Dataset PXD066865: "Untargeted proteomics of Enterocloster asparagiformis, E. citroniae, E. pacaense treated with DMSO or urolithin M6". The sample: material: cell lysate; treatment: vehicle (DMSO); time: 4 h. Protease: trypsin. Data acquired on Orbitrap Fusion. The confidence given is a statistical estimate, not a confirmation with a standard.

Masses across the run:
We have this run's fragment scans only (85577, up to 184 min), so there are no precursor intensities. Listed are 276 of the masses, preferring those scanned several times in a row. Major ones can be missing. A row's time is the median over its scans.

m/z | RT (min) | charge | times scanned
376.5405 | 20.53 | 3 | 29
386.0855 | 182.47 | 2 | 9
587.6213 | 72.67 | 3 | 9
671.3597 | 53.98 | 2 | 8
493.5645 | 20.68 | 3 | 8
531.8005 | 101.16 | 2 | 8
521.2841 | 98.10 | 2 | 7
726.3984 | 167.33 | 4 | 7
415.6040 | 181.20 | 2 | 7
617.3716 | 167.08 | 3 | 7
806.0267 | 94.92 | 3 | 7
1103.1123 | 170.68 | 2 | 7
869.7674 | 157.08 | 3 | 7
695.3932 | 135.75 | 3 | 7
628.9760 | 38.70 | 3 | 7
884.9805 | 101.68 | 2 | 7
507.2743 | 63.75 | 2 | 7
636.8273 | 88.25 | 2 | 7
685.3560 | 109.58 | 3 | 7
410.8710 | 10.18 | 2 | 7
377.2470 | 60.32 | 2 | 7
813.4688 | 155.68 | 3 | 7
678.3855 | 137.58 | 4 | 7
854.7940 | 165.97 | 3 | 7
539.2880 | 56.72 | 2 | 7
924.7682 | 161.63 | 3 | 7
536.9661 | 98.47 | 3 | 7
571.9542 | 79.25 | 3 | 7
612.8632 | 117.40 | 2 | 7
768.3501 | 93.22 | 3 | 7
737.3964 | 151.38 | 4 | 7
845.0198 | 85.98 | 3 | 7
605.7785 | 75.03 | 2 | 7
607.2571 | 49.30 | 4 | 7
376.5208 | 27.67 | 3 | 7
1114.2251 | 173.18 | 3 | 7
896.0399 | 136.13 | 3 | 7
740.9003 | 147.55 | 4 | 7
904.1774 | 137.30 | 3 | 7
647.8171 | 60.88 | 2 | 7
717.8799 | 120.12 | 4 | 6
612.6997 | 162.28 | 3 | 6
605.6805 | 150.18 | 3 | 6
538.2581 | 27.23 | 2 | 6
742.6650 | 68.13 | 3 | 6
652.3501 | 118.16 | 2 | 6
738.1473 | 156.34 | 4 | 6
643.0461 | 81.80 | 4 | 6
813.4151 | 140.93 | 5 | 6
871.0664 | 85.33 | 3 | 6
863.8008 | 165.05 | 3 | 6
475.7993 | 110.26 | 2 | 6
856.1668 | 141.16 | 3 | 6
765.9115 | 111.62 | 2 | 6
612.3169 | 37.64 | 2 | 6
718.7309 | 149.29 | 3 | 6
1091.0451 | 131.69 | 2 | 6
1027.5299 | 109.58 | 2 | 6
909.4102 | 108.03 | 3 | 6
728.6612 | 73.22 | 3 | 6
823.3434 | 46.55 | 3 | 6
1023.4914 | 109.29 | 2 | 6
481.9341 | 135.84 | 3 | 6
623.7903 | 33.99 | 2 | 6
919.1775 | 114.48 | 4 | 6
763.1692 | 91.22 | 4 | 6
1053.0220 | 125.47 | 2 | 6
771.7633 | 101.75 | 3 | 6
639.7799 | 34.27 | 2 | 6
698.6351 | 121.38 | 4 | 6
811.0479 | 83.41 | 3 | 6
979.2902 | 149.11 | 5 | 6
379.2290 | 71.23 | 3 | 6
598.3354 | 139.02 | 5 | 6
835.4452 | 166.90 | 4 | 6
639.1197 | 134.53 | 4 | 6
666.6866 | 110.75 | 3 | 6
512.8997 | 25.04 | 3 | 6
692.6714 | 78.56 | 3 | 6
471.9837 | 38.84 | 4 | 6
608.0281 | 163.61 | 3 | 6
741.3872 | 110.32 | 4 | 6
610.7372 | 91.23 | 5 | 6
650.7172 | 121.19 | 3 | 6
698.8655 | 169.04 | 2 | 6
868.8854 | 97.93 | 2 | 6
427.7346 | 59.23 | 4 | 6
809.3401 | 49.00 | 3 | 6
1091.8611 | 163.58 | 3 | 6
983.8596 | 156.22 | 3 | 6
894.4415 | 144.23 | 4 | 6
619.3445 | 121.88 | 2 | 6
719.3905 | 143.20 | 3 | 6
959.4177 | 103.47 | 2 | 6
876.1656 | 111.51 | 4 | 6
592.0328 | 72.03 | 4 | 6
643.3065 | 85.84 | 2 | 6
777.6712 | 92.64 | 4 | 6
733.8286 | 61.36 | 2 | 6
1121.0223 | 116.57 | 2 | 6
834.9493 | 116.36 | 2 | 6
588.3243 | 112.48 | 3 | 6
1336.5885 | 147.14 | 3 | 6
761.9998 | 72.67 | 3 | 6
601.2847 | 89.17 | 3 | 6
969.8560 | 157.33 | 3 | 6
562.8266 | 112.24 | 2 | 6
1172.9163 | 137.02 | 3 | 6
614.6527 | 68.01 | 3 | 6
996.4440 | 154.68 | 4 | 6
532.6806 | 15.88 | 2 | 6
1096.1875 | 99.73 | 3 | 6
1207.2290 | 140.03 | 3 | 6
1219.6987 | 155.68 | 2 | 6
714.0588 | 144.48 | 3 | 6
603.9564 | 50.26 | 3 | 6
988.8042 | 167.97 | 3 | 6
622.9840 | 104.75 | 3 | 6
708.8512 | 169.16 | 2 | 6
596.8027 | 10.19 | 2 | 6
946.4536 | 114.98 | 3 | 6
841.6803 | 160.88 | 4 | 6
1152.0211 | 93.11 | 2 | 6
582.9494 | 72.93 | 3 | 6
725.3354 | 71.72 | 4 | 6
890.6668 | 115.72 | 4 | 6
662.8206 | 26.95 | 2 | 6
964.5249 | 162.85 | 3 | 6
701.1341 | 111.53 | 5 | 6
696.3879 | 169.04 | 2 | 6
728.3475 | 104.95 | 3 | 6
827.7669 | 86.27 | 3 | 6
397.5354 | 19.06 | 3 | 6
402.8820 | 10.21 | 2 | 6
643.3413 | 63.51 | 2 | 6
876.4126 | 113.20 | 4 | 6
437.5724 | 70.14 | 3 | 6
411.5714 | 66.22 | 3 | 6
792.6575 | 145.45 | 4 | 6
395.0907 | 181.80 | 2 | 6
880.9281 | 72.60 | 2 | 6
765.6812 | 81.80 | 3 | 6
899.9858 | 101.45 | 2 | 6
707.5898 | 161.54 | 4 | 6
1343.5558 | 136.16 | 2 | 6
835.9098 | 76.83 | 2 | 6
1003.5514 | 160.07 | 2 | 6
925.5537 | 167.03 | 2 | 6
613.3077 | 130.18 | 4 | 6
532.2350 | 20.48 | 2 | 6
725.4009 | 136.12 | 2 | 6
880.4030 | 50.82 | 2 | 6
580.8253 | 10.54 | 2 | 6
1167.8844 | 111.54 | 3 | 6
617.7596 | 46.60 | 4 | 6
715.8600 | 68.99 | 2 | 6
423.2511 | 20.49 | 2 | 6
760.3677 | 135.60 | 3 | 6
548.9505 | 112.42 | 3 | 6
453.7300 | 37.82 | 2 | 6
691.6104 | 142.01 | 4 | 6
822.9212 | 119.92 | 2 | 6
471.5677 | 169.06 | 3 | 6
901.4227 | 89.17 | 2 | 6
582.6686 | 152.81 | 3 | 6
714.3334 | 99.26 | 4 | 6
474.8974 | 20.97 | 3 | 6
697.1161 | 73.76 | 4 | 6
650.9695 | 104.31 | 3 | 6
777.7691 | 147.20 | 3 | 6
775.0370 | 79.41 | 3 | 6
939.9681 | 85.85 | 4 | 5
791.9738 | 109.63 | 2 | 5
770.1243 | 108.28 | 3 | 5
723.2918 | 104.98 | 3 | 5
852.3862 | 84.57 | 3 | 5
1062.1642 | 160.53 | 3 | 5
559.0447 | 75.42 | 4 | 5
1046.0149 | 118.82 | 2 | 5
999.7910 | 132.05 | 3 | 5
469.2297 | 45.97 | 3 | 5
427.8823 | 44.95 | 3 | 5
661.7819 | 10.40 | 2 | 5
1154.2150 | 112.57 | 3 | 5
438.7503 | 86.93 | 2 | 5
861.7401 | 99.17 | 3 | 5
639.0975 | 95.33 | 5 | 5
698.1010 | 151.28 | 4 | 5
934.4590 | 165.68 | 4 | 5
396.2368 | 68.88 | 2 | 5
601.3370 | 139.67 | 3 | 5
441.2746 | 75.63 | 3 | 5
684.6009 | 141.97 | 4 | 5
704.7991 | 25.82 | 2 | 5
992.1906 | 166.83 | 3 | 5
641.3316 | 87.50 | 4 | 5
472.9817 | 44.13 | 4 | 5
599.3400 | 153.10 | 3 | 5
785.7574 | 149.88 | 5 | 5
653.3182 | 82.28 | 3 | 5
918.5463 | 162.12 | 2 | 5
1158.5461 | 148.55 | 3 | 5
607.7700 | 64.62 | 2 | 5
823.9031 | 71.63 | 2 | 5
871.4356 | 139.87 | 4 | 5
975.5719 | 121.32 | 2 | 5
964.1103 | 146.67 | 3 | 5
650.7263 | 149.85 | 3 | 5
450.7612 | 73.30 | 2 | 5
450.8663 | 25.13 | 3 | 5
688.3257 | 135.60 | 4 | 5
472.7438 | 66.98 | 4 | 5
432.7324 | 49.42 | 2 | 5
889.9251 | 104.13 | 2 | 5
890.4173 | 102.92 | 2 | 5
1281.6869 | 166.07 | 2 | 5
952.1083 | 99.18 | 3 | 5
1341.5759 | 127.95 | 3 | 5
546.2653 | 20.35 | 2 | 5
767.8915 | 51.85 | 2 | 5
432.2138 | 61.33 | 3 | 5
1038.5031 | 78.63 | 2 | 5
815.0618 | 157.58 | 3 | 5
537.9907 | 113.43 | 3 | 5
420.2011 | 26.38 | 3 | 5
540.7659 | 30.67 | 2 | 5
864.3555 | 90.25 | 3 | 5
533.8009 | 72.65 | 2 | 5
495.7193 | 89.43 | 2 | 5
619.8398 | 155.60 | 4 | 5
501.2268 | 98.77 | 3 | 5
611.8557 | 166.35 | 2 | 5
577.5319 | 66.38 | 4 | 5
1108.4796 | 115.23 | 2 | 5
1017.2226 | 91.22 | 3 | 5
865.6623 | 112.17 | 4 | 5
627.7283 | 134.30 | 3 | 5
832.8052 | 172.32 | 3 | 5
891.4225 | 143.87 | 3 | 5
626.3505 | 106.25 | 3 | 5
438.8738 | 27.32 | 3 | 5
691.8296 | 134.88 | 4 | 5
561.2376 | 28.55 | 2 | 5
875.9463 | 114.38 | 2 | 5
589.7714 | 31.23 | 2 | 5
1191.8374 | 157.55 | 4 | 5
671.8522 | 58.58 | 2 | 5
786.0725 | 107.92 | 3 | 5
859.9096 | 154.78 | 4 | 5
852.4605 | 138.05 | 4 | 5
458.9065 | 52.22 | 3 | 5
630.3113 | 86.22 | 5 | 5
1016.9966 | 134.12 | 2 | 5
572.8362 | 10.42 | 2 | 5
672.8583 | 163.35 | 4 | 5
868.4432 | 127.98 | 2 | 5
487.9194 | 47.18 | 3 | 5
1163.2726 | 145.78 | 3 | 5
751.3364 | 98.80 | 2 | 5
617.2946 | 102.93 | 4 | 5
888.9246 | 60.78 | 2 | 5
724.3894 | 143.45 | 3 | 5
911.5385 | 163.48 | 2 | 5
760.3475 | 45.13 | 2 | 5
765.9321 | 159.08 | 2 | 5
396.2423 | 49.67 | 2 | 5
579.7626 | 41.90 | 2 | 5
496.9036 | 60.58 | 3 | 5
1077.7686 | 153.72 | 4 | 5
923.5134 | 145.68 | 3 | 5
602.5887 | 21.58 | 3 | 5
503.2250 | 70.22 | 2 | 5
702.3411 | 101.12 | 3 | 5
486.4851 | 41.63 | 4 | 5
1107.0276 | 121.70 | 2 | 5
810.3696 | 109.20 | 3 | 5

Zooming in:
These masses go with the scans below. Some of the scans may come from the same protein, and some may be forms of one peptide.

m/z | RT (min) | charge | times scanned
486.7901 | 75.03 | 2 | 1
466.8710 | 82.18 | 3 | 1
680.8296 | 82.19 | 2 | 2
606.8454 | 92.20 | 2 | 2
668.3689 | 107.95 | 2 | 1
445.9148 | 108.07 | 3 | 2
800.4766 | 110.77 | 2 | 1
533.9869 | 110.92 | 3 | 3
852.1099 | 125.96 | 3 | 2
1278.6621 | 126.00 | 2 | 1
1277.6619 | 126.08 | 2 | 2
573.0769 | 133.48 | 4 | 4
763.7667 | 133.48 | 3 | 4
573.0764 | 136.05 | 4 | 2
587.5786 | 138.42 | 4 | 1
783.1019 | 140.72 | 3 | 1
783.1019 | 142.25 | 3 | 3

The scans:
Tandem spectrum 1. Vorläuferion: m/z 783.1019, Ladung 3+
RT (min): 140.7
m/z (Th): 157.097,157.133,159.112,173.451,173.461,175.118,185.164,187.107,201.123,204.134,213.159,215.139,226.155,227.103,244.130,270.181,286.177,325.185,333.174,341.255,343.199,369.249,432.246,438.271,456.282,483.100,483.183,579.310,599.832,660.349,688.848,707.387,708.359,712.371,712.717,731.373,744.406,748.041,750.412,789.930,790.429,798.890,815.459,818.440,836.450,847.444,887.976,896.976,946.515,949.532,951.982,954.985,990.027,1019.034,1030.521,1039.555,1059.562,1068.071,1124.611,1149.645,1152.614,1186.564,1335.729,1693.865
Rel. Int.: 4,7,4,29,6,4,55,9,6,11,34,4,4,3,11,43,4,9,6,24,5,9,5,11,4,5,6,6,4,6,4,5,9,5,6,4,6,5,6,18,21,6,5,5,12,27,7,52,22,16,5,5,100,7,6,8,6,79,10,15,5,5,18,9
Fragment annotation: 157.10: int. GV, 185.16: a2, 187.11: y2-NH3, 201.12: int. SI, 204.13: y2, 213.16: b2, 244.13: int. GK[Carboxymethyl], 270.18: b3, 286.18: int. VSV, 333.17: y3, 341.26: a4, 343.20: int. GVSV, 369.25: b4, 432.25: y4, 438.27: b5-H2O, 456.28: b5, 579.31: y5, 599.83: b11²⁺, 708.36: y6, 789.93: y13²⁺, 790.43: y13²⁺ 13C, 818.44: y7-H2O, 836.45: y7, 847.44: y14²⁺, 887.98: y15-H2O²⁺, 896.98: y15²⁺, 946.52: y16²⁺, 949.53: y8, 990.03: y17²⁺, 1039.56: y18²⁺, 1059.56: y19-NH3²⁺, 1068.07: y19²⁺, 1124.61: y20²⁺, 1149.65: y10, 1335.73: y11, 1693.87: y14
Peptide candidates:
- VLGVSVVDGK[Carboxymethyl]WSIIKEFVEGK - moderate, 75%
- something unlisted - very low, 25%
Source protein: Phosphotransferase (ABID13_002155, A0A3E2V3K6, Enterocloster citroniae), if the peptide is right

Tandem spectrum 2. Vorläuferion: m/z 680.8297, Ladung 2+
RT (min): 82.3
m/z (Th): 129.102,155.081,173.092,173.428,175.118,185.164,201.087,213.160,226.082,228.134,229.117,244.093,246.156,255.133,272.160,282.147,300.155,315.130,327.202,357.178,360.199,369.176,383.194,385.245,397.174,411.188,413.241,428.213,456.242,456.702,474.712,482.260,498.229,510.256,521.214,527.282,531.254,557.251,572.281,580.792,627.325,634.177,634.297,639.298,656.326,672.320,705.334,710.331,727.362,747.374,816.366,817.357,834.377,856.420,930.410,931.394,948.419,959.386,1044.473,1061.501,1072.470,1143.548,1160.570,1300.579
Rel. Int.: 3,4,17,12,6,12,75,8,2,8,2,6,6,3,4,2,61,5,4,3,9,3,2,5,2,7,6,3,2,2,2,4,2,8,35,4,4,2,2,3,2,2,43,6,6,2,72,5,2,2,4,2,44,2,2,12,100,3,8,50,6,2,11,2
Fragment annotation: 173.09: a2, 175.12: y1, 185.16: int. VL-CO, 201.09: b2, 213.16: int. VL, 226.08: int. NE-H2O, 228.13: int. LN, 229.12: int. EV, 244.09: int. NE, 246.16: y2, 272.16: a3, 282.15: b3-H2O, 300.16: b3, 315.13: int. NEA, 327.20: int. VLN, 357.18: int. LNE, 360.20: y3, 385.25: a4, 413.24: b4, 428.21: int. LNEA, 456.24: int. EVLN, 474.71: y8²⁺, 510.26: b5-NH3, 521.21: y4, 527.28: b5, 531.25: y9²⁺, 572.28: y10-NH3²⁺, 580.79: y10²⁺, 634.30: y5, 639.30: b6-NH3, 656.33: b6, 672.32: prec-NH3²⁺, 705.33: y6, 710.33: b7-NH3, 727.36: b7, 816.37: y7-H2O, 817.36: y7-NH3, 834.38: y7, 930.41: y8-H2O, 931.39: y8-NH3, 948.42: y8, 1044.47: y9-NH3, 1061.50: y9, 1143.55: y10-NH3, 1160.57: y10
Peptide candidates:
- AEVLNEALC[+58.0055]NAR - high, 90%
Source protein: Phosphotransferase (ABID13_002155, A0A3E2V3K6, Enterocloster citroniae)

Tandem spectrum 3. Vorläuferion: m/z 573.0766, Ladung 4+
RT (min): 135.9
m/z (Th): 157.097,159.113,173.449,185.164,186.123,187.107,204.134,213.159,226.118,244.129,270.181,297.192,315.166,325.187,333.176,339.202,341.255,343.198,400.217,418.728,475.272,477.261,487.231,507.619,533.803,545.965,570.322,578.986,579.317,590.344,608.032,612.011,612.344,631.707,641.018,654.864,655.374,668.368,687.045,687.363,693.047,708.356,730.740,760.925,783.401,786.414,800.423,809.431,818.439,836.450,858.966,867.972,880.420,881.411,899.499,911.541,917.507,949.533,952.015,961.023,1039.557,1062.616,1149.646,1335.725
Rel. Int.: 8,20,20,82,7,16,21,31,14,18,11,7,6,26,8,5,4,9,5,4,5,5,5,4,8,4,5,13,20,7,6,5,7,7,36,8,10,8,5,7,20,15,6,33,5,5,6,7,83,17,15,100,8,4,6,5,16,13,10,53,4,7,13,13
Fragment annotation: 157.10: int. GV, 185.16: a2, 186.12: y2-H2O, 187.11: y2-NH3, 204.13: y2, 213.16: b2, 226.12: int. GVS-H2O, 244.13: int. GVS, 270.18: b3, 315.17: y3-H2O, 333.18: y3, 343.20: int. GVSV, 400.22: int. VDGK, 418.73: y7²⁺, 475.27: y8²⁺, 487.23: int. DGKW, 507.62: y13³⁺, 545.97: y14³⁺, 578.99: y15³⁺, 579.32: y5, 612.01: y16³⁺, 612.34: y16³⁺ 13C, 641.02: y17³⁺, 668.37: y11²⁺, 693.05: y19³⁺, 708.36: y6, 730.74: y20³⁺, 760.93: y13²⁺, 809.43: y14-H2O²⁺, 818.44: y14²⁺, 836.45: y7, 858.97: y15-H2O²⁺, 867.97: y15²⁺, 917.51: y16²⁺, 949.53: y8, 952.02: y17-H2O²⁺, 961.02: y17²⁺, 1062.62: y9, 1149.65: y10, 1335.73: y11
Peptide candidates:
- VLGVSVVDGKWSIIKEFVEGK - very high, 99%
Source protein: Phosphotransferase (ABID13_002155, A0A3E2V3K6, Enterocloster citroniae)

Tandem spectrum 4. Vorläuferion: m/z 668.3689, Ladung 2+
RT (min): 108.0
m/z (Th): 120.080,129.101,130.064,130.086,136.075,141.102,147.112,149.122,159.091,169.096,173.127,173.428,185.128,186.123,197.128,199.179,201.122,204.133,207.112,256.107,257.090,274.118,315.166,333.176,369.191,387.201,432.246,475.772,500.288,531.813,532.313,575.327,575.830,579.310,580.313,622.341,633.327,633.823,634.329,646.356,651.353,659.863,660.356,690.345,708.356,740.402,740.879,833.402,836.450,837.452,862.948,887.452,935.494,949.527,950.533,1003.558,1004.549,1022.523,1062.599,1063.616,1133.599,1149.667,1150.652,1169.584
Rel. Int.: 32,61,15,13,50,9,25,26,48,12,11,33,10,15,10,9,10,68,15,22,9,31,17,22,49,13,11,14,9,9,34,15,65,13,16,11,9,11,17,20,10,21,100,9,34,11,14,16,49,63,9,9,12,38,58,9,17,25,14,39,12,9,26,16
Compared with scan 3, the neutral mass is about 953.55 Da lighter. Recurring here: scan 3's y2, y3, y5, y6, y7, y8, y9 and y10.
Fragment annotation: 120.08: immonium F, 129.10: y1-H2O, 130.09: y1-NH3, 147.11: y1, 159.09: immonium W, 186.12: y2-H2O, 204.13: y2, 256.11: b2-H2O, 274.12: b2, 315.17: y3-H2O, 333.18: y3, 369.19: b3-H2O, 387.20: b3, 432.25: y4, 500.29: b4, 531.81: y9²⁺, 575.33: y10²⁺, 579.31: y5, 659.86: prec-NH3²⁺, 690.35: y6-H2O, 708.36: y6, 740.40: b6-NH3, 836.45: y7, 887.45: b7-NH3, 949.53: y8, 1003.56: b8, 1062.60: y9, 1149.67: y10
Peptide candidates:
- WSIIKEFVEGK - very high, 99%
Source protein: Phosphotransferase (ABID13_002155, A0A3E2V3K6, Enterocloster citroniae)

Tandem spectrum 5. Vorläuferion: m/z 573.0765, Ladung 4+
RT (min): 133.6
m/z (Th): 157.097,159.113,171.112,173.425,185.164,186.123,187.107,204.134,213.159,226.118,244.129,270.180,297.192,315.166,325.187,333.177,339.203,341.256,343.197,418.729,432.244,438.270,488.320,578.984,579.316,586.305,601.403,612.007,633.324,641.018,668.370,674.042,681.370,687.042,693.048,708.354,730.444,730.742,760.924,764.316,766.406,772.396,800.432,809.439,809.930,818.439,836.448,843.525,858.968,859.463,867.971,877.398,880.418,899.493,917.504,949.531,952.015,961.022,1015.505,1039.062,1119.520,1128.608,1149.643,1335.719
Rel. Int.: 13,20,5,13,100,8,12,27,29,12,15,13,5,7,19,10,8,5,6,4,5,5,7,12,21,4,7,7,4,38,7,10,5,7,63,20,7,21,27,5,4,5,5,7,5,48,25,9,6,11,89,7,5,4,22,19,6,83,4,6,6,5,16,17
Same precursor as scan 3, but 2 min earlier. Shared peaks include that scan's y15²⁺, y15³⁺, y16²⁺, y16³⁺, y17²⁺, y17³⁺, y19³⁺ and y20³⁺.
Fragment annotation: 157.10: int. GV, 171.11: int. LG, 185.16: a2, 186.12: y2-H2O, 187.11: y2-NH3, 204.13: y2, 213.16: b2, 226.12: int. GVS-H2O, 244.13: int. GVS, 270.18: b3, 315.17: y3-H2O, 333.18: y3, 343.20: int. GVSV, 418.73: y7²⁺, 432.24: y4, 438.27: b5-H2O, 578.98: y15³⁺, 579.32: y5, 612.01: y16³⁺, 641.02: y17³⁺, 668.37: y11²⁺, 674.04: y18³⁺, 693.05: y19³⁺, 708.35: y6, 730.74: y20³⁺, 760.92: y13²⁺, 809.44: y14-H2O²⁺, 809.93: y14-NH3²⁺, 818.44: y14²⁺, 836.45: y7, 858.97: y15-H2O²⁺, 859.46: y15-NH3²⁺, 867.97: y15²⁺, 917.50: y16²⁺, 949.53: y8, 952.02: y17-H2O²⁺, 961.02: y17²⁺, 1039.06: y19²⁺, 1149.64: y10, 1335.72: y11
Peptide candidates:
- VLGVSVVDGKWSIIKEFVEGK - very high, 99%
Source protein: Phosphotransferase (ABID13_002155, A0A3E2V3K6, Enterocloster citroniae)

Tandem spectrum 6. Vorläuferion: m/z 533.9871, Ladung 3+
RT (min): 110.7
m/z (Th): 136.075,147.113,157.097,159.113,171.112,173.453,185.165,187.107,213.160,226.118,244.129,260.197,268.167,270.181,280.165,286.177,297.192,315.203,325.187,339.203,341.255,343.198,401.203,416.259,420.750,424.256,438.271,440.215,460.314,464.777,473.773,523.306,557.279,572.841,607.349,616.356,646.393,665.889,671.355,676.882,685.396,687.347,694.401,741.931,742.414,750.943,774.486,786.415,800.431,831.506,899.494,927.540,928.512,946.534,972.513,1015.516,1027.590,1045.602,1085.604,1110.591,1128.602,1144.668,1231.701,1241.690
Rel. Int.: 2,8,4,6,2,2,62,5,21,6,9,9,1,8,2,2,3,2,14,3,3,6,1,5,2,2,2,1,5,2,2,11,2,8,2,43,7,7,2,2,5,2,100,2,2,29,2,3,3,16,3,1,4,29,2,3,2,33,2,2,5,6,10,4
Relative to scan 5, this peptide measures about 689.34 Da lighter. Shared peaks include scan 5's b2 and b3. Moved by the same mass, divided by the ion's charge: scan 5's y7 to 147.11 (y1 here), y8 to 260.20 (y2 here), y10 to 460.31 (y4 here), y11 to 646.39 (y5 here), y13²⁺ to 416.26 (y7²⁺ here).
Fragment annotation: 147.11: y1, 157.10: int. GV, 159.11: int. VS-CO, 171.11: int. LG, 185.17: a2, 187.11: int. VS, 213.16: b2, 226.12: int. GVS-H2O, 244.13: int. GVS, 260.20: y2, 268.17: int. VSV-H2O, 270.18: b3, 286.18: int. VSV, 343.20: int. GVSV, 401.20: int. SVVD, 416.26: y7²⁺, 438.27: b5-H2O, 460.31: y4, 473.77: y8²⁺, 523.31: y9²⁺, 572.84: y10²⁺, 607.35: y11-H2O²⁺, 616.36: y11²⁺, 646.39: y5, 665.89: y12²⁺, 685.40: y13-H2O²⁺, 694.40: y13²⁺, 741.93: y14-H2O²⁺, 750.94: y14²⁺, 774.49: y6, 831.51: y7, 946.53: y8, 1027.59: y9-H2O, 1045.60: y9, 1144.67: y10, 1231.70: y11
Peptide candidates:
- VLGVSVVDGKWSIIK - very high, 99%
Source protein: Phosphotransferase (ABID13_002155, A0A3E2V3K6, Enterocloster citroniae)

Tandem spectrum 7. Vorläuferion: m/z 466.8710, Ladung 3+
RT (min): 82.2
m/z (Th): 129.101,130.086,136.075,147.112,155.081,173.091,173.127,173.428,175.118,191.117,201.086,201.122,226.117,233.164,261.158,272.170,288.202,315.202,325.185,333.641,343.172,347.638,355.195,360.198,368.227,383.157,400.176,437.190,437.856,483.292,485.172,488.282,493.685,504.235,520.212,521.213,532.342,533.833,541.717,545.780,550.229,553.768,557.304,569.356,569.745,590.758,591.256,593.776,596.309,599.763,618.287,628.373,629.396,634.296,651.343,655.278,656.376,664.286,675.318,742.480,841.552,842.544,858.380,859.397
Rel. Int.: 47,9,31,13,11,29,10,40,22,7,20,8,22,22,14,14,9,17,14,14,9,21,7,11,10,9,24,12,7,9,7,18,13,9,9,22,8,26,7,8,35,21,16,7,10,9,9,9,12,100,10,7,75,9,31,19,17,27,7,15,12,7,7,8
Fragment annotation: 173.09: a2, 175.12: y1, 201.09: b2, 343.17: y3-NH3, 360.20: y3, 400.18: y10³⁺, 485.17: y8-NH3²⁺, 493.69: y8²⁺, 521.21: y4, 541.72: y9-NH3²⁺, 550.23: y9²⁺, 590.76: y10-H2O²⁺, 591.26: y10-NH3²⁺, 599.76: y10²⁺, 634.30: y5, 655.28: y11-H2O²⁺, 664.29: y11²⁺
Peptide candidates:
- AEVLNEALC[Carboxymethyl]NAR + a calcium ion in place of two protons (+37.947 Da) (site open) - low, 40%
- something unlisted - low, 60%
Source protein: Phosphotransferase (ABID13_002155, A0A3E2V3K6, Enterocloster citroniae), if the peptide is right

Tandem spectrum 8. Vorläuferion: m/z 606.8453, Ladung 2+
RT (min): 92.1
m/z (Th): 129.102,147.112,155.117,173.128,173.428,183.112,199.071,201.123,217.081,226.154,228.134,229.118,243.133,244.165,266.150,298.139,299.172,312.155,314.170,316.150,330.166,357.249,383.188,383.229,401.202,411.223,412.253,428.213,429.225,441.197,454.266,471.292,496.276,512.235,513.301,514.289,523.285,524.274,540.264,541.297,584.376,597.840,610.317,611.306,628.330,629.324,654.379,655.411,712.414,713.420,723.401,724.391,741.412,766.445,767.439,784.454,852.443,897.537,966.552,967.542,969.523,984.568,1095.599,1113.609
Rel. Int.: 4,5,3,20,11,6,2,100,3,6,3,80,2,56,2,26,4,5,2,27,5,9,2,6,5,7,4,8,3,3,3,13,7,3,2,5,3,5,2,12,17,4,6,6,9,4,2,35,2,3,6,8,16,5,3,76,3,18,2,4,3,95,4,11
Fragment annotation: 129.10: y1-H2O, 147.11: y1, 199.07: int. ES-H2O, 201.12: a2, 217.08: int. ES, 226.15: y2-H2O, 228.13: int. LN, 229.12: b2, 243.13: int. IE, 244.17: y2, 298.14: b3-H2O, 299.17: int. ALN, 312.16: int. ESI-H2O, 314.17: int. IEA, 316.15: b3, 330.17: int. ESI, 357.25: y3, 401.20: int. SIEA, 411.22: b4-H2O, 412.25: int. ALNI, 428.21: int. EALN, 454.27: y4-NH3, 471.29: y4, 540.26: b5-H2O, 584.38: y5, 597.84: prec-H2O²⁺, 611.31: b6-H2O, 655.41: y6, 724.39: b7-H2O, 766.45: y7-H2O, 784.45: y7, 897.54: y8, 966.55: y9-H2O, 967.54: y9-NH3, 969.52: b9, 984.57: y9, 1095.60: y10-H2O, 1113.61: y10
Peptide candidates:
- VESIEALNIPK - very high, 99%
Source protein: Phosphotransferase (ABID13_002155, A0A3E2V3K6, Enterocloster citroniae)

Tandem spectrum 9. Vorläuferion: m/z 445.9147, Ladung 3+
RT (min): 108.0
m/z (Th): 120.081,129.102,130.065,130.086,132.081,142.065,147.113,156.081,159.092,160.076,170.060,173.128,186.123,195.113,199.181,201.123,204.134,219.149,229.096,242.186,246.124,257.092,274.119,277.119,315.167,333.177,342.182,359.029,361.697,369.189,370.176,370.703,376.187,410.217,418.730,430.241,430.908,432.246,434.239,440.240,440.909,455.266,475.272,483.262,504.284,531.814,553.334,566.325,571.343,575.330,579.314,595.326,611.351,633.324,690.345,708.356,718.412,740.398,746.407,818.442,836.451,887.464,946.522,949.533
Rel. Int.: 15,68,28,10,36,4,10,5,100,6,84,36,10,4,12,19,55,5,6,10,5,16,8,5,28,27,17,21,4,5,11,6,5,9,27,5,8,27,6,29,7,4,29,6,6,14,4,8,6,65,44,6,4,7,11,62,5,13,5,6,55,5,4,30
The same neutral mass as scan 4, at another charge and at about the same time. Shared peaks include scan 4's y3, y4, y5, y6, y7, y8, y9²⁺ and y10²⁺.
Fragment annotation: 120.08: immonium F, 129.10: y1-H2O, 130.09: y1-NH3, 147.11: y1, 159.09: immonium W, 173.13: int. SI-CO, 186.12: y2-H2O, 201.12: int. SI, 204.13: y2, 242.19: int. IK, 246.12: a2, 274.12: b2, 277.12: int. EF, 315.17: y3-H2O, 333.18: y3, 369.19: b3-H2O, 370.70: b6-NH3²⁺, 376.19: int. EFV, 410.22: y7-NH3²⁺, 418.73: y7²⁺, 432.25: y4, 440.24: prec-NH3³⁺, 475.27: y8²⁺, 504.28: int. KEFV, 531.81: y9²⁺, 566.33: y10-H2O²⁺, 575.33: y10²⁺, 579.31: y5, 611.35: b5-NH3, 690.35: y6-H2O, 708.36: y6, 740.40: b6-NH3, 818.44: y7-H2O, 836.45: y7, 887.46: b7-NH3, 949.53: y8
Peptide candidates:
- WSIIKEFVEGK - very high, 99%
Source protein: Phosphotransferase (ABID13_002155, A0A3E2V3K6, Enterocloster citroniae)

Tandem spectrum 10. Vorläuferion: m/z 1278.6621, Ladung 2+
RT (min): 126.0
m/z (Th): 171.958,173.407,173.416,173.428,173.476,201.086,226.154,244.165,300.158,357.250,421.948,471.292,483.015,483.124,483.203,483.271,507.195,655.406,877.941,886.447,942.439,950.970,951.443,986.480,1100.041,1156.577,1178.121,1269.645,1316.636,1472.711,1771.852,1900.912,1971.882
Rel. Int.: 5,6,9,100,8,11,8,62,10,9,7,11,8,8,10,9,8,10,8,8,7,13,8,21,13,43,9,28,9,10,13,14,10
Fragment annotation: 201.09: b2, 226.15: y2-H2O, 244.17: y2, 300.16: b3, 357.25: y3, 471.29: y4, 655.41: y6, 886.45: b16²⁺, 942.44: b17-NH3²⁺, 950.97: b17²⁺, 986.48: b18²⁺, 1100.04: b20²⁺, 1156.58: b21²⁺, 1178.12: y21²⁺, 1269.65: prec-NH3²⁺, 1771.85: b16, 1900.91: b17
Peptide candidates:
- AEVLN[+0.9840]EALC[+58.0055]NARVESIEALNIPK at M+1 - low, 60%
- AEVLNEALC[+58.0055]N[+0.9840]ARVESIEALNIPK at M+1 - very low, 30%
Source protein: Phosphotransferase (ABID13_002155, A0A3E2V3K6, Enterocloster citroniae)

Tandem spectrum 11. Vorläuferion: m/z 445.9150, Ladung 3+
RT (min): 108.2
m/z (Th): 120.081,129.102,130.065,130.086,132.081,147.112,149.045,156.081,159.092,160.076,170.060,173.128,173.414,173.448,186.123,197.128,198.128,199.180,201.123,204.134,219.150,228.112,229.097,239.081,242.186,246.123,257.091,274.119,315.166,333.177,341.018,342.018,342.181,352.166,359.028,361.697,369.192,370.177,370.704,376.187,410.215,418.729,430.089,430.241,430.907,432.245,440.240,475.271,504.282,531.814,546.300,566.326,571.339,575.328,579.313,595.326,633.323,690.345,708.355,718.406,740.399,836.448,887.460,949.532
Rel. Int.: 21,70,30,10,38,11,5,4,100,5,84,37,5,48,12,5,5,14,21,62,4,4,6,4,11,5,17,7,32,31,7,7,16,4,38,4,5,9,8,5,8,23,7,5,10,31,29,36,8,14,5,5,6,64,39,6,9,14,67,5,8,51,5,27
The same neutral mass as scan 4, at another charge and at about the same time. Shared peaks include scan 4's y3, y4, y5, y6, y7, y8, y9²⁺ and y10²⁺.
Fragment annotation: 120.08: immonium F, 129.10: y1-H2O, 130.09: y1-NH3, 147.11: y1, 159.09: immonium W, 173.13: int. SI-CO, 186.12: y2-H2O, 201.12: int. SI, 204.13: y2, 242.19: int. IK, 246.12: a2, 274.12: b2, 315.17: y3-H2O, 333.18: y3, 369.19: b3-H2O, 370.70: b6-NH3²⁺, 376.19: int. EFV, 410.22: y7-NH3²⁺, 418.73: y7²⁺, 432.25: y4, 440.24: prec-NH3³⁺, 475.27: y8²⁺, 504.28: int. KEFV, 531.81: y9²⁺, 566.33: y10-H2O²⁺, 575.33: y10²⁺, 579.31: y5, 690.35: y6-H2O, 708.36: y6, 740.40: b6-NH3, 836.45: y7, 887.46: b7-NH3, 949.53: y8
Peptide candidates:
- WSIIKEFVEGK - very high, 99%
Source protein: Phosphotransferase (ABID13_002155, A0A3E2V3K6, Enterocloster citroniae)

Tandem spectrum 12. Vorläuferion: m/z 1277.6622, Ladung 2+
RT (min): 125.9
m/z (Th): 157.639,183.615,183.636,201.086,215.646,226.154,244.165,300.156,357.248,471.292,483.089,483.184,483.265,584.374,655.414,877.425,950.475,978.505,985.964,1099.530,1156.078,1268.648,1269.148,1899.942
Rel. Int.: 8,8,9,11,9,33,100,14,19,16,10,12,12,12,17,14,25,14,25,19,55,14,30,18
Against scan 8, the neutral mass is about 1341.63 Da heavier. Recurring here: scan 8's y2, y3, y4, y5 and y6.
Fragment annotation: 201.09: b2, 226.15: y2-H2O, 244.17: y2, 300.16: b3, 357.25: y3, 471.29: y4, 584.37: y5, 655.41: y6, 877.43: b16-NH3²⁺, 985.96: b18²⁺, 1099.53: b20²⁺, 1156.08: b21²⁺, 1268.65: prec-H2O²⁺, 1269.15: prec-NH3²⁺
Peptide candidates:
- AEVLNEALC[+58.0055]NARVESIEALNIPK - high, 90%
Source protein: Phosphotransferase (ABID13_002155, A0A3E2V3K6, Enterocloster citroniae)

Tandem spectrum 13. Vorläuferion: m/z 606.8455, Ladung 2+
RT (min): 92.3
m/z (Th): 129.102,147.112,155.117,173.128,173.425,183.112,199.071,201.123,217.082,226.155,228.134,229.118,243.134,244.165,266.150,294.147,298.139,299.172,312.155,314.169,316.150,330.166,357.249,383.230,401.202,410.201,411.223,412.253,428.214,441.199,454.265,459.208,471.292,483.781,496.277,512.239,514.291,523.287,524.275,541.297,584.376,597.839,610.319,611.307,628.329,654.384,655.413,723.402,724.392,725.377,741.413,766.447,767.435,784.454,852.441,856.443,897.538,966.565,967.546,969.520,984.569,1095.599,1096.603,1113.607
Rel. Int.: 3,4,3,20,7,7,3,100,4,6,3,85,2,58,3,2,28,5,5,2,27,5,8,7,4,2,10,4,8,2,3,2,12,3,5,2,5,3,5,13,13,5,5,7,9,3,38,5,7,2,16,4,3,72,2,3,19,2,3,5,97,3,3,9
The same precursor as scan 8 and at about the same time. Recurring here: that scan's y3, y4, y5, y6, y7, y8, y9 and y10.
Fragment annotation: 129.10: y1-H2O, 147.11: y1, 199.07: int. ES-H2O, 201.12: a2, 217.08: int. ES, 226.16: y2-H2O, 228.13: int. LN, 229.12: b2, 243.13: int. IE, 244.17: y2, 298.14: b3-H2O, 299.17: int. ALN, 312.16: int. ESI-H2O, 314.17: int. IEA, 316.15: b3, 330.17: int. ESI, 357.25: y3, 401.20: int. SIEA, 411.22: b4-H2O, 412.25: int. ALNI, 428.21: int. EALN, 454.27: y4-NH3, 459.21: int. ESIE, 471.29: y4, 483.78: y9-H2O²⁺, 584.38: y5, 597.84: prec-H2O²⁺, 611.31: b6-H2O, 655.41: y6, 724.39: b7-H2O, 766.45: y7-H2O, 767.44: y7-NH3, 784.45: y7, 856.44: b8, 897.54: y8, 966.57: y9-H2O, 967.55: y9-NH3, 969.52: b9, 984.57: y9, 1095.60: y10-H2O, 1096.60: y10-H2O 13C, 1113.61: y10
Peptide candidates:
- VESIEALNIPK - very high, 99%
Source protein: Phosphotransferase (ABID13_002155, A0A3E2V3K6, Enterocloster citroniae)

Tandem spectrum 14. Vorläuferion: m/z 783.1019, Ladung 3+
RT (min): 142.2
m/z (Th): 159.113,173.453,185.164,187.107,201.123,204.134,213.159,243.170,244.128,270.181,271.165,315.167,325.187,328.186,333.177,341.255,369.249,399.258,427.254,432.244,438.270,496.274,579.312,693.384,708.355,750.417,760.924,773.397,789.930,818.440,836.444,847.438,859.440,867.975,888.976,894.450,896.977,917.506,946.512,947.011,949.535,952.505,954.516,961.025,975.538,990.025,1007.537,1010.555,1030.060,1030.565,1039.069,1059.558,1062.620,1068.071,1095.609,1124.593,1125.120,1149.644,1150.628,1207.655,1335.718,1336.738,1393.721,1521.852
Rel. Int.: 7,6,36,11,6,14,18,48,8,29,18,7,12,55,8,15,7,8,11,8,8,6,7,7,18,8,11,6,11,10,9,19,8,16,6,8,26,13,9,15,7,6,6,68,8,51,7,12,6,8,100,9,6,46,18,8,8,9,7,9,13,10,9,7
Compared with scan 3, this peptide measures about 58.01 Da heavier. Shared peaks include scan 3's y3, y5, y6, y7, y8, y9, y10 and y11. Moved by the same mass, divided by the ion's charge: that scan's y13²⁺ to 789.93, y14²⁺ to 847.44, y15²⁺ to 896.98, y16²⁺ to 946.51, y17²⁺ to 990.03.
Fragment annotation: 185.16: a2, 187.11: y2-NH3, 201.12: int. SI, 204.13: y2, 213.16: b2, 244.13: int. GK[Carboxymethyl], 270.18: b3, 315.17: y3-H2O, 333.18: y3, 341.26: a4, 369.25: b4, 432.24: y4, 438.27: b5-H2O, 579.31: y5, 708.36: y6, 789.93: y13²⁺, 818.44: y7-H2O, 836.44: y7, 847.44: y14²⁺, 896.98: y15²⁺, 946.51: y16²⁺, 947.01: y16²⁺ 13C, 949.54: y8, 990.03: y17²⁺, 1030.57: y18-H2O²⁺, 1059.56: y19-NH3²⁺, 1062.62: y9, 1068.07: y19²⁺, 1149.64: y10, 1335.72: y11
Peptide candidates:
- VLGVSVVDGK[Carboxymethyl]WSIIKEFVEGK - low, 50%
- something unlisted - low, 50%
Source protein: Phosphotransferase (ABID13_002155, A0A3E2V3K6, Enterocloster citroniae), if the peptide is right

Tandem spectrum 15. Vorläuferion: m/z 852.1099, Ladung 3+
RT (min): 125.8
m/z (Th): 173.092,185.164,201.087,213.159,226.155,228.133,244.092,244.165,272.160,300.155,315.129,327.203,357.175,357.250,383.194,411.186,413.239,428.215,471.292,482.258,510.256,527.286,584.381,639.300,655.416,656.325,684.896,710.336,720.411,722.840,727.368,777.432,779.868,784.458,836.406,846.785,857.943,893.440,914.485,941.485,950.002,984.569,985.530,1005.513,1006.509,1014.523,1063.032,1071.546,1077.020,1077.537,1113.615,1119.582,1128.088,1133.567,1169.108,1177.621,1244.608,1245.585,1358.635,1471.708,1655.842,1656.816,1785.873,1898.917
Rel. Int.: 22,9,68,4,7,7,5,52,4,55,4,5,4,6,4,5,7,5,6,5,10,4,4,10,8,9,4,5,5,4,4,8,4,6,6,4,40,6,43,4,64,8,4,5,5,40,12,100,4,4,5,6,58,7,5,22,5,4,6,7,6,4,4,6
Same neutral mass as scan 12, in a different charge state and at about the same time. The peaks in common include scan 12's b2, b3, y2, y3, y4, y5 and y6.
Fragment annotation: 173.09: a2, 185.16: int. VL-CO, 201.09: b2, 213.16: int. VL, 226.16: y2-H2O, 228.13: int. LN, 244.09: int. NE, 244.17: y2, 272.16: a3, 300.16: b3, 315.13: int. NEA, 327.20: int. VLN, 357.18: int. LNE, 357.25: y3, 413.24: b4, 428.22: int. LNEA, 471.29: y4, 510.26: b5-NH3, 527.29: b5, 584.38: y5, 639.30: b6-NH3, 655.42: y6, 656.33: b6, 684.90: y12²⁺, 710.34: b7-NH3, 720.41: y13²⁺, 727.37: b7, 777.43: y14²⁺, 784.46: y7, 857.94: y15²⁺, 914.49: y16²⁺, 941.49: y17-NH3²⁺, 950.00: y17²⁺, 984.57: y9, 1005.51: y18-H2O²⁺, 1014.52: y18²⁺, 1063.03: y19-NH3²⁺, 1071.55: y19²⁺, 1113.62: y10, 1119.58: y20-NH3²⁺, 1128.09: y20²⁺, 1169.11: y21-NH3²⁺, 1177.62: y21²⁺
Peptide candidates:
- AEVLNEALC[+58.0055]NARVESIEALNIPK - high, 90%
Source protein: Phosphotransferase (ABID13_002155, A0A3E2V3K6, Enterocloster citroniae)

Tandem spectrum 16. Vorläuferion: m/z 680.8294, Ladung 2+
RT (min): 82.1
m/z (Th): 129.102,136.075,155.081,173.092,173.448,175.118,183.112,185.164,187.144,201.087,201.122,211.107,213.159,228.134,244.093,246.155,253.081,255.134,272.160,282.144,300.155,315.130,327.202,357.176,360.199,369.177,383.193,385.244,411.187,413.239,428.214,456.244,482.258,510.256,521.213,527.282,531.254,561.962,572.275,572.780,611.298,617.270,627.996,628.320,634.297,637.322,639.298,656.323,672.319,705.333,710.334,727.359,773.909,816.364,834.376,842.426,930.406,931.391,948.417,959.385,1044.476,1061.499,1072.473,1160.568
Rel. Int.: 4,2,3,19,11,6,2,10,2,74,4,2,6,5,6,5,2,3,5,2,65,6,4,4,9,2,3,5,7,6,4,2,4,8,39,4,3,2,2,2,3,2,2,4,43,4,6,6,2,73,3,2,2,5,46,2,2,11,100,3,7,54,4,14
The same precursor as scan 2 and at about the same time. Shared peaks include scan 2's y4, y5, y6, y7, y8, y9, y9²⁺ and y10.
Fragment annotation: 173.09: a2, 175.12: y1, 185.16: int. VL-CO, 201.09: b2, 213.16: int. VL, 228.13: int. LN, 244.09: int. NE, 246.16: y2, 272.16: a3, 282.14: b3-H2O, 300.16: b3, 315.13: int. NEA, 327.20: int. VLN, 357.18: int. LNE, 360.20: y3, 385.24: a4, 413.24: b4, 428.21: int. LNEA, 456.24: int. EVLN, 510.26: b5-NH3, 521.21: y4, 527.28: b5, 531.25: y9²⁺, 572.28: y10-NH3²⁺, 572.78: y10-NH3²⁺ 13C, 617.27: y5-NH3, 634.30: y5, 639.30: b6-NH3, 656.32: b6, 672.32: prec-NH3²⁺, 705.33: y6, 710.33: b7-NH3, 727.36: b7, 816.36: y7-H2O, 834.38: y7, 930.41: y8-H2O, 931.39: y8-NH3, 948.42: y8, 1044.48: y9-NH3, 1061.50: y9, 1160.57: y10
Peptide candidates:
- AEVLNEALC[+58.0055]NAR - high, 90%
Source protein: Phosphotransferase (ABID13_002155, A0A3E2V3K6, Enterocloster citroniae)

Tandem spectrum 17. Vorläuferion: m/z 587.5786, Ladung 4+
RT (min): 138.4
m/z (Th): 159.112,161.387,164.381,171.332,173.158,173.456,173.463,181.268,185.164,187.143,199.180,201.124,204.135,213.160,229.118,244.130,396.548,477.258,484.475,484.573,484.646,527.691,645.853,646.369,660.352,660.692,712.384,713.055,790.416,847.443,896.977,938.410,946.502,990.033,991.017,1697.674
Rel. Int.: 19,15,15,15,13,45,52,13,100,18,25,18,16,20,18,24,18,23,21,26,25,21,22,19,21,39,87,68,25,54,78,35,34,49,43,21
Fragment annotation: 185.16: a2, 204.14: y2, 213.16: b2, 244.13: int. GVS, 660.35: y17³⁺, 660.69: y17³⁺ 13C, 712.38: y19³⁺, 847.44: y14²⁺, 896.98: y15²⁺, 946.50: y16²⁺, 990.03: y17²⁺
Peptide candidates:
- VLGVSVVDGKWSIIK[Carboxymethyl]EFVEGK - very low, 20%
- VLGVSVVDGK[Carboxymethyl]WSIIKEFVEGK - very low, 15%
- something unlisted - moderate, 65%
Too few site-determining ions to place the modification firmly.
Source protein: Phosphotransferase (ABID13_002155, A0A3E2V3K6, Enterocloster citroniae), if the peptide is right

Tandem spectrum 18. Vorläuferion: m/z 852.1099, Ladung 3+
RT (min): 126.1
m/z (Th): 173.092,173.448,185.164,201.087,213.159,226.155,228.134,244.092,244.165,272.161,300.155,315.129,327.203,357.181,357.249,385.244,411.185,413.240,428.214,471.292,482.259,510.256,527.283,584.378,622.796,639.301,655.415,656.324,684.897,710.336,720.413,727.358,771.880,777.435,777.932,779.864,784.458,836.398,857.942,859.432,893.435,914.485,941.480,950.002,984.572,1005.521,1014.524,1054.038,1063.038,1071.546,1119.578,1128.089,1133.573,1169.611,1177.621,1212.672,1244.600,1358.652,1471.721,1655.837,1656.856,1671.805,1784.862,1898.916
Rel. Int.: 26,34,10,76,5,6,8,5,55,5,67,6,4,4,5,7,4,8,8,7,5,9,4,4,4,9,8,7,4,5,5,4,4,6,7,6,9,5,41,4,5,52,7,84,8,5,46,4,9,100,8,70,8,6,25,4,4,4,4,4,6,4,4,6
The same precursor as scan 15 and at about the same time. Shared peaks include scan 15's y14²⁺, y15²⁺, y16²⁺, y17²⁺, y18²⁺, y19²⁺, y20²⁺ and y21²⁺.
Fragment annotation: 173.09: a2, 185.16: int. VL-CO, 201.09: b2, 213.16: int. VL, 226.16: y2-H2O, 228.13: int. LN, 244.09: int. NE, 244.17: y2, 272.16: a3, 300.16: b3, 315.13: int. NEA, 327.20: int. VLN, 357.25: y3, 385.24: a4, 413.24: b4, 428.21: int. LNEA, 471.29: y4, 510.26: b5-NH3, 527.28: b5, 584.38: y5, 639.30: b6-NH3, 655.42: y6, 656.32: b6, 684.90: y12²⁺, 710.34: b7-NH3, 720.41: y13²⁺, 727.36: b7, 777.44: y14²⁺, 777.93: y14²⁺ 13C, 784.46: y7, 857.94: y15²⁺, 914.49: y16²⁺, 950.00: y17²⁺, 984.57: y9, 1005.52: y18-H2O²⁺, 1014.52: y18²⁺, 1063.04: y19-NH3²⁺, 1071.55: y19²⁺, 1119.58: y20-NH3²⁺, 1128.09: y20²⁺, 1177.62: y21²⁺, 1212.67: y11
Peptide candidates:
- AEVLNEALC[+58.0055]NARVESIEALNIPK - high, 90%
Source protein: Phosphotransferase (ABID13_002155, A0A3E2V3K6, Enterocloster citroniae)

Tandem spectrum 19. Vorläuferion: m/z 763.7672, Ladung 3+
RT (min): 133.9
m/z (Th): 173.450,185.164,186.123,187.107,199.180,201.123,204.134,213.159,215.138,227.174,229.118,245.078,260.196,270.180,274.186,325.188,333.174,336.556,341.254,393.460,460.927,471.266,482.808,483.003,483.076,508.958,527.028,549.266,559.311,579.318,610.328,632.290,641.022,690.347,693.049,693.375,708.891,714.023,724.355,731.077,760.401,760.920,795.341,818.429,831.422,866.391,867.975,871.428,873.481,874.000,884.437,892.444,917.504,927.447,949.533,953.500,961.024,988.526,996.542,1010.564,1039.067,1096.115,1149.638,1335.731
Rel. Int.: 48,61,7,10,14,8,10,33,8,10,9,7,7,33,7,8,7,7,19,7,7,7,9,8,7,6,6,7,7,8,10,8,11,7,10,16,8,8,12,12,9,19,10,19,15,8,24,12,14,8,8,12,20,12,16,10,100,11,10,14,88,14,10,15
The same neutral mass as scan 3, at another charge, but 2 min earlier. Recurring here: that scan's y10, y11, y13²⁺, y14²⁺, y15²⁺, y16²⁺, y17²⁺ and y19³⁺.
Fragment annotation: 185.16: a2, 186.12: y2-H2O, 187.11: y2-NH3, 199.18: int. II-CO, 201.12: int. SI, 204.13: y2, 213.16: b2, 227.17: int. II, 229.12: int. VE, 270.18: b3, 333.17: y3, 579.32: y5, 690.35: y6-H2O, 693.05: y19³⁺, 760.92: y13²⁺, 818.43: y14²⁺, 867.98: y15²⁺, 917.50: y16²⁺, 949.53: y8, 961.02: y17²⁺, 1010.56: y18²⁺, 1039.07: y19²⁺, 1149.64: y10, 1335.73: y11
Peptide candidates:
- VLGVSVVDGKWSIIKEFVEGK - very high, 99%
Source protein: Phosphotransferase (ABID13_002155, A0A3E2V3K6, Enterocloster citroniae)

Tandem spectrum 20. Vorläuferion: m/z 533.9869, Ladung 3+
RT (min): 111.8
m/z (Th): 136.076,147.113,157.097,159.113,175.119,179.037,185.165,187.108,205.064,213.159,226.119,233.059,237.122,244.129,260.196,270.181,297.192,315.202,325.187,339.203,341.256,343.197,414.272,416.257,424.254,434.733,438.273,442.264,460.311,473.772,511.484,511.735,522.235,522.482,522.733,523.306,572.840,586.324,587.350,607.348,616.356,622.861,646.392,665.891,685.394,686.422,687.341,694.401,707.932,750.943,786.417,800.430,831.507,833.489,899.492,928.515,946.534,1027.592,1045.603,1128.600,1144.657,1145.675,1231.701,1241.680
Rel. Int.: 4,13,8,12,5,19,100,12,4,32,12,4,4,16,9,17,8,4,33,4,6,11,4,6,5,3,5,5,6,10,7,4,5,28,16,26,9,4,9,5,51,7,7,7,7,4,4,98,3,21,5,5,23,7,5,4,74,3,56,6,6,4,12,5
Same precursor as scan 6. The peaks in common include scan 6's y9, y9²⁺, y10²⁺, y11, y11²⁺, y12²⁺, y13²⁺ and y14²⁺.
Fragment annotation: 147.11: y1, 157.10: int. GV, 159.11: int. VS-CO, 185.17: a2, 187.11: int. VS, 213.16: b2, 226.12: int. GVS-H2O, 244.13: int. GVS, 260.20: y2, 270.18: b3, 343.20: int. GVSV, 416.26: y7²⁺, 438.27: b5-H2O, 460.31: y4, 473.77: y8²⁺, 523.31: y9²⁺, 572.84: y10²⁺, 607.35: y11-H2O²⁺, 616.36: y11²⁺, 646.39: y5, 665.89: y12²⁺, 685.39: y13-H2O²⁺, 694.40: y13²⁺, 750.94: y14²⁺, 831.51: y7, 928.52: y8-H2O, 946.53: y8, 1027.59: y9-H2O, 1045.60: y9, 1231.70: y11
Peptide candidates:
- VLGVSVVDGKWSIIK - very high, 99%
Source protein: Phosphotransferase (ABID13_002155, A0A3E2V3K6, Enterocloster citroniae)

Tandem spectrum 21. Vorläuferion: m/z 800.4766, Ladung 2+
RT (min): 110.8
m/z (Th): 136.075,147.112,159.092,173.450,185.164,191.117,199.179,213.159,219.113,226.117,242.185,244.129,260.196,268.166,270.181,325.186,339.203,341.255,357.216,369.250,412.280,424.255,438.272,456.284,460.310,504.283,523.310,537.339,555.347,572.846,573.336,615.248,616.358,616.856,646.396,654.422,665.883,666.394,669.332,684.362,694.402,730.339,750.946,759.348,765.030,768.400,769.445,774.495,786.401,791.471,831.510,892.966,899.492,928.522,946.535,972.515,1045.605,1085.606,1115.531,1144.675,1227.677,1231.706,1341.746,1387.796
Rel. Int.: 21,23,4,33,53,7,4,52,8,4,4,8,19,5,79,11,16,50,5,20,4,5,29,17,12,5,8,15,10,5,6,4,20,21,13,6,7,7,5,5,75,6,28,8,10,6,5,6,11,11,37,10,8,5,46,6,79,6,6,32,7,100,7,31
Same neutral mass as scan 20, in a different charge state. Shared peaks include that scan's y9, y9²⁺, y10²⁺, y11, y11²⁺, y12²⁺, y13²⁺ and y14²⁺.
Fragment annotation: 147.11: y1, 159.09: immonium W, 185.16: a2, 213.16: b2, 226.12: int. GVS-H2O, 242.19: a3, 244.13: int. GVS, 260.20: y2, 270.18: b3, 341.26: a4, 357.22: int. LGVS, 369.25: b4, 438.27: b5-H2O, 456.28: b5, 460.31: y4, 523.31: y9²⁺, 537.34: b6-H2O, 555.35: b6, 572.85: y10²⁺, 616.36: y11²⁺, 616.86: y11²⁺ 13C, 646.40: y5, 654.42: b7, 665.88: y12²⁺, 694.40: y13²⁺, 750.95: y14²⁺, 769.45: b8, 774.50: y6, 791.47: prec-H2O²⁺, 831.51: y7, 928.52: y8-H2O, 946.54: y8, 1045.61: y9, 1144.68: y10, 1227.68: b12, 1231.71: y11, 1387.80: y13
Peptide candidates:
- VLGVSVVDGKWSIIK - very high, 99%
Source protein: Phosphotransferase (ABID13_002155, A0A3E2V3K6, Enterocloster citroniae)

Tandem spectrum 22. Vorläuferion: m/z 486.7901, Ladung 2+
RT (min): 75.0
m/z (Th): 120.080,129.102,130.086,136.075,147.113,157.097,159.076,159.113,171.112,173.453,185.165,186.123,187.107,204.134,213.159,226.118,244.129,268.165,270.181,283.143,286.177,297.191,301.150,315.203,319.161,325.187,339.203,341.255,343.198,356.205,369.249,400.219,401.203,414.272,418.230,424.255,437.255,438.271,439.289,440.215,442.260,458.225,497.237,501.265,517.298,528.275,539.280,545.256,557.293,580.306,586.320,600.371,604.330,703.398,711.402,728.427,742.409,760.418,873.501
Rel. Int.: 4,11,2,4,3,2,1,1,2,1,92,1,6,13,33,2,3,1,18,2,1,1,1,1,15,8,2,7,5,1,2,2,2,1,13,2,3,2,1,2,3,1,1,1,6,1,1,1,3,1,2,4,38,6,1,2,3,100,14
Compared with scan 21, the neutral mass is about 627.37 Da lighter. The peaks in common include that scan's b2, b3, b4 and y1. Shifted by that mass: that scan's y7 to 204.13 (y2 here), y8 to 319.16 (y3 here), y9 to 418.23 (y4 here), y10 to 517.30 (y5 here), y11 to 604.33 (y6 here).
Fragment annotation: 129.10: y1-H2O, 130.09: y1-NH3, 147.11: y1, 157.10: int. GV, 171.11: int. LG, 185.17: a2, 186.12: y2-H2O, 187.11: y2-NH3, 204.13: y2, 213.16: b2, 226.12: int. GVS-H2O, 244.13: int. GVS, 268.17: int. VSV-H2O, 270.18: b3, 286.18: int. VSV, 301.15: y3-H2O, 319.16: y3, 341.26: a4, 343.20: y7-H2O²⁺, 369.25: b4, 400.22: y4-H2O, 401.20: y4-NH3, 418.23: y4, 437.26: y9²⁺, 438.27: b5-H2O, 517.30: y5, 586.32: y6-H2O, 604.33: y6, 703.40: y7, 742.41: y8-H2O, 760.42: y8, 873.50: y9
Peptide candidates:
- VLGVSVVDGK - very high, 99%
Source protein: Phosphotransferase (ABID13_002155, A0A3E2V3K6, Enterocloster citroniae)

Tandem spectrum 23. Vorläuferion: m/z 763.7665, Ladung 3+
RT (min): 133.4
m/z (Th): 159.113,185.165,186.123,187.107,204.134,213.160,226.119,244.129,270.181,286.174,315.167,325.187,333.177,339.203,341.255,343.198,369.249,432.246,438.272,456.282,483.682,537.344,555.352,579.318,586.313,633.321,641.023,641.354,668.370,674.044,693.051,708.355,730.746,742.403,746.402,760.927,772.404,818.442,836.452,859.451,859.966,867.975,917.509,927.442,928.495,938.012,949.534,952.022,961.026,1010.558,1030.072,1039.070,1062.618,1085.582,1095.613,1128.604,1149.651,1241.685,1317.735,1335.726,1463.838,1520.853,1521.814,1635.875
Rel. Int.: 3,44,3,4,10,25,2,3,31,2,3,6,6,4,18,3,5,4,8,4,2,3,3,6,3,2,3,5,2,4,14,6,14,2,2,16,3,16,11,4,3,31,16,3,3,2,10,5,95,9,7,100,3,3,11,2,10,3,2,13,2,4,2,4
The same neutral mass as scan 3, at another charge, but 3 min earlier. Recurring here: scan 3's y11²⁺, y13²⁺, y14²⁺, y15²⁺, y16²⁺, y17²⁺, y19³⁺ and y20³⁺.
Fragment annotation: 185.17: a2, 186.12: y2-H2O, 187.11: y2-NH3, 204.13: y2, 213.16: b2, 226.12: int. GVS-H2O, 244.13: int. GVS, 270.18: b3, 286.17: int. VSV, 315.17: y3-H2O, 333.18: y3, 341.26: a4, 343.20: int. GVSV, 369.25: b4, 432.25: y4, 438.27: b5-H2O, 456.28: b5, 537.34: b6-H2O, 555.35: b6, 579.32: y5, 668.37: y11²⁺, 674.04: y18³⁺, 693.05: y19³⁺, 708.36: y6, 730.75: y20³⁺, 760.93: y13²⁺, 818.44: y14²⁺, 836.45: y7, 867.98: y15²⁺, 917.51: y16²⁺, 949.53: y8, 952.02: y17-H2O²⁺, 961.03: y17²⁺, 1010.56: y18²⁺, 1030.07: y19-H2O²⁺, 1039.07: y19²⁺, 1062.62: y9, 1095.61: y20²⁺, 1149.65: y10, 1335.73: y11, 1463.84: y12, 1520.85: y13, 1635.88: y14
Peptide candidates:
- VLGVSVVDGKWSIIKEFVEGK - very high, 99%
Source protein: Phosphotransferase (ABID13_002155, A0A3E2V3K6, Enterocloster citroniae)

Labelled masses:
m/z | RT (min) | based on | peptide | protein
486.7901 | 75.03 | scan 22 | VLGVSVVDGK | Phosphotransferase (A0A3E2V3K6)
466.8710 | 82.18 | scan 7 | AEVLNEALC[Carboxymethyl]NAR with a calcium ion in place of two protons (+37.947 Da); the site is not settled (only a guess) | Phosphotransferase (A0A3E2V3K6), if the peptide is right
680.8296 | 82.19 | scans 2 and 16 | AEVLNEALC[+58.0055]NAR | Phosphotransferase (A0A3E2V3K6)
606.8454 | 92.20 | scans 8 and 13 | VESIEALNIPK | Phosphotransferase (A0A3E2V3K6)
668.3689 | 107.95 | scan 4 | WSIIKEFVEGK | Phosphotransferase (A0A3E2V3K6)
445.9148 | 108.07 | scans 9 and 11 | WSIIKEFVEGK | Phosphotransferase (A0A3E2V3K6)
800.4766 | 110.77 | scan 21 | VLGVSVVDGKWSIIK | Phosphotransferase (A0A3E2V3K6)
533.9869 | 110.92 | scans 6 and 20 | VLGVSVVDGKWSIIK | Phosphotransferase (A0A3E2V3K6)
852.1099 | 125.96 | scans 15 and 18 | AEVLNEALC[+58.0055]NARVESIEALNIPK | Phosphotransferase (A0A3E2V3K6)
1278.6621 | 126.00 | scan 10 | AEVLN[+0.9840]EALC[+58.0055]NARVESIEALNIPK at M+1 (uncertain) | Phosphotransferase (A0A3E2V3K6)
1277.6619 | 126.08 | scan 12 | AEVLNEALC[+58.0055]NARVESIEALNIPK | Phosphotransferase (A0A3E2V3K6)
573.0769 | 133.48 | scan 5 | VLGVSVVDGKWSIIKEFVEGK | Phosphotransferase (A0A3E2V3K6)
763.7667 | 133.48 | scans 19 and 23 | VLGVSVVDGKWSIIKEFVEGK | Phosphotransferase (A0A3E2V3K6)
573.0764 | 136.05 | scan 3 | VLGVSVVDGKWSIIKEFVEGK | Phosphotransferase (A0A3E2V3K6)
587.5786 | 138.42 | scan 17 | VLGVSVVDGKWSIIK[Carboxymethyl]EFVEGK (only a guess) | Phosphotransferase (A0A3E2V3K6), if the peptide is right
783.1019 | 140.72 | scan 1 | VLGVSVVDGK[Carboxymethyl]WSIIKEFVEGK (uncertain) | Phosphotransferase (A0A3E2V3K6), if the peptide is right
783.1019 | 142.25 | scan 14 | VLGVSVVDGK[Carboxymethyl]WSIIKEFVEGK (uncertain) | Phosphotransferase (A0A3E2V3K6), if the peptide is right

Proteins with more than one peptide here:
- Scans 2, 3, 4, 5, 6, 8, 9, 10, 11, 12, 13, 15, 16, 18, 19, 20, 21, 22 and 23: 7 peptides of Phosphotransferase (ABID13_002155, A0A3E2V3K6, Enterocloster citroniae). These scans cover residues 32-75 of its 249 residues. Scans 1, 7, 14 and 17 may belong here too.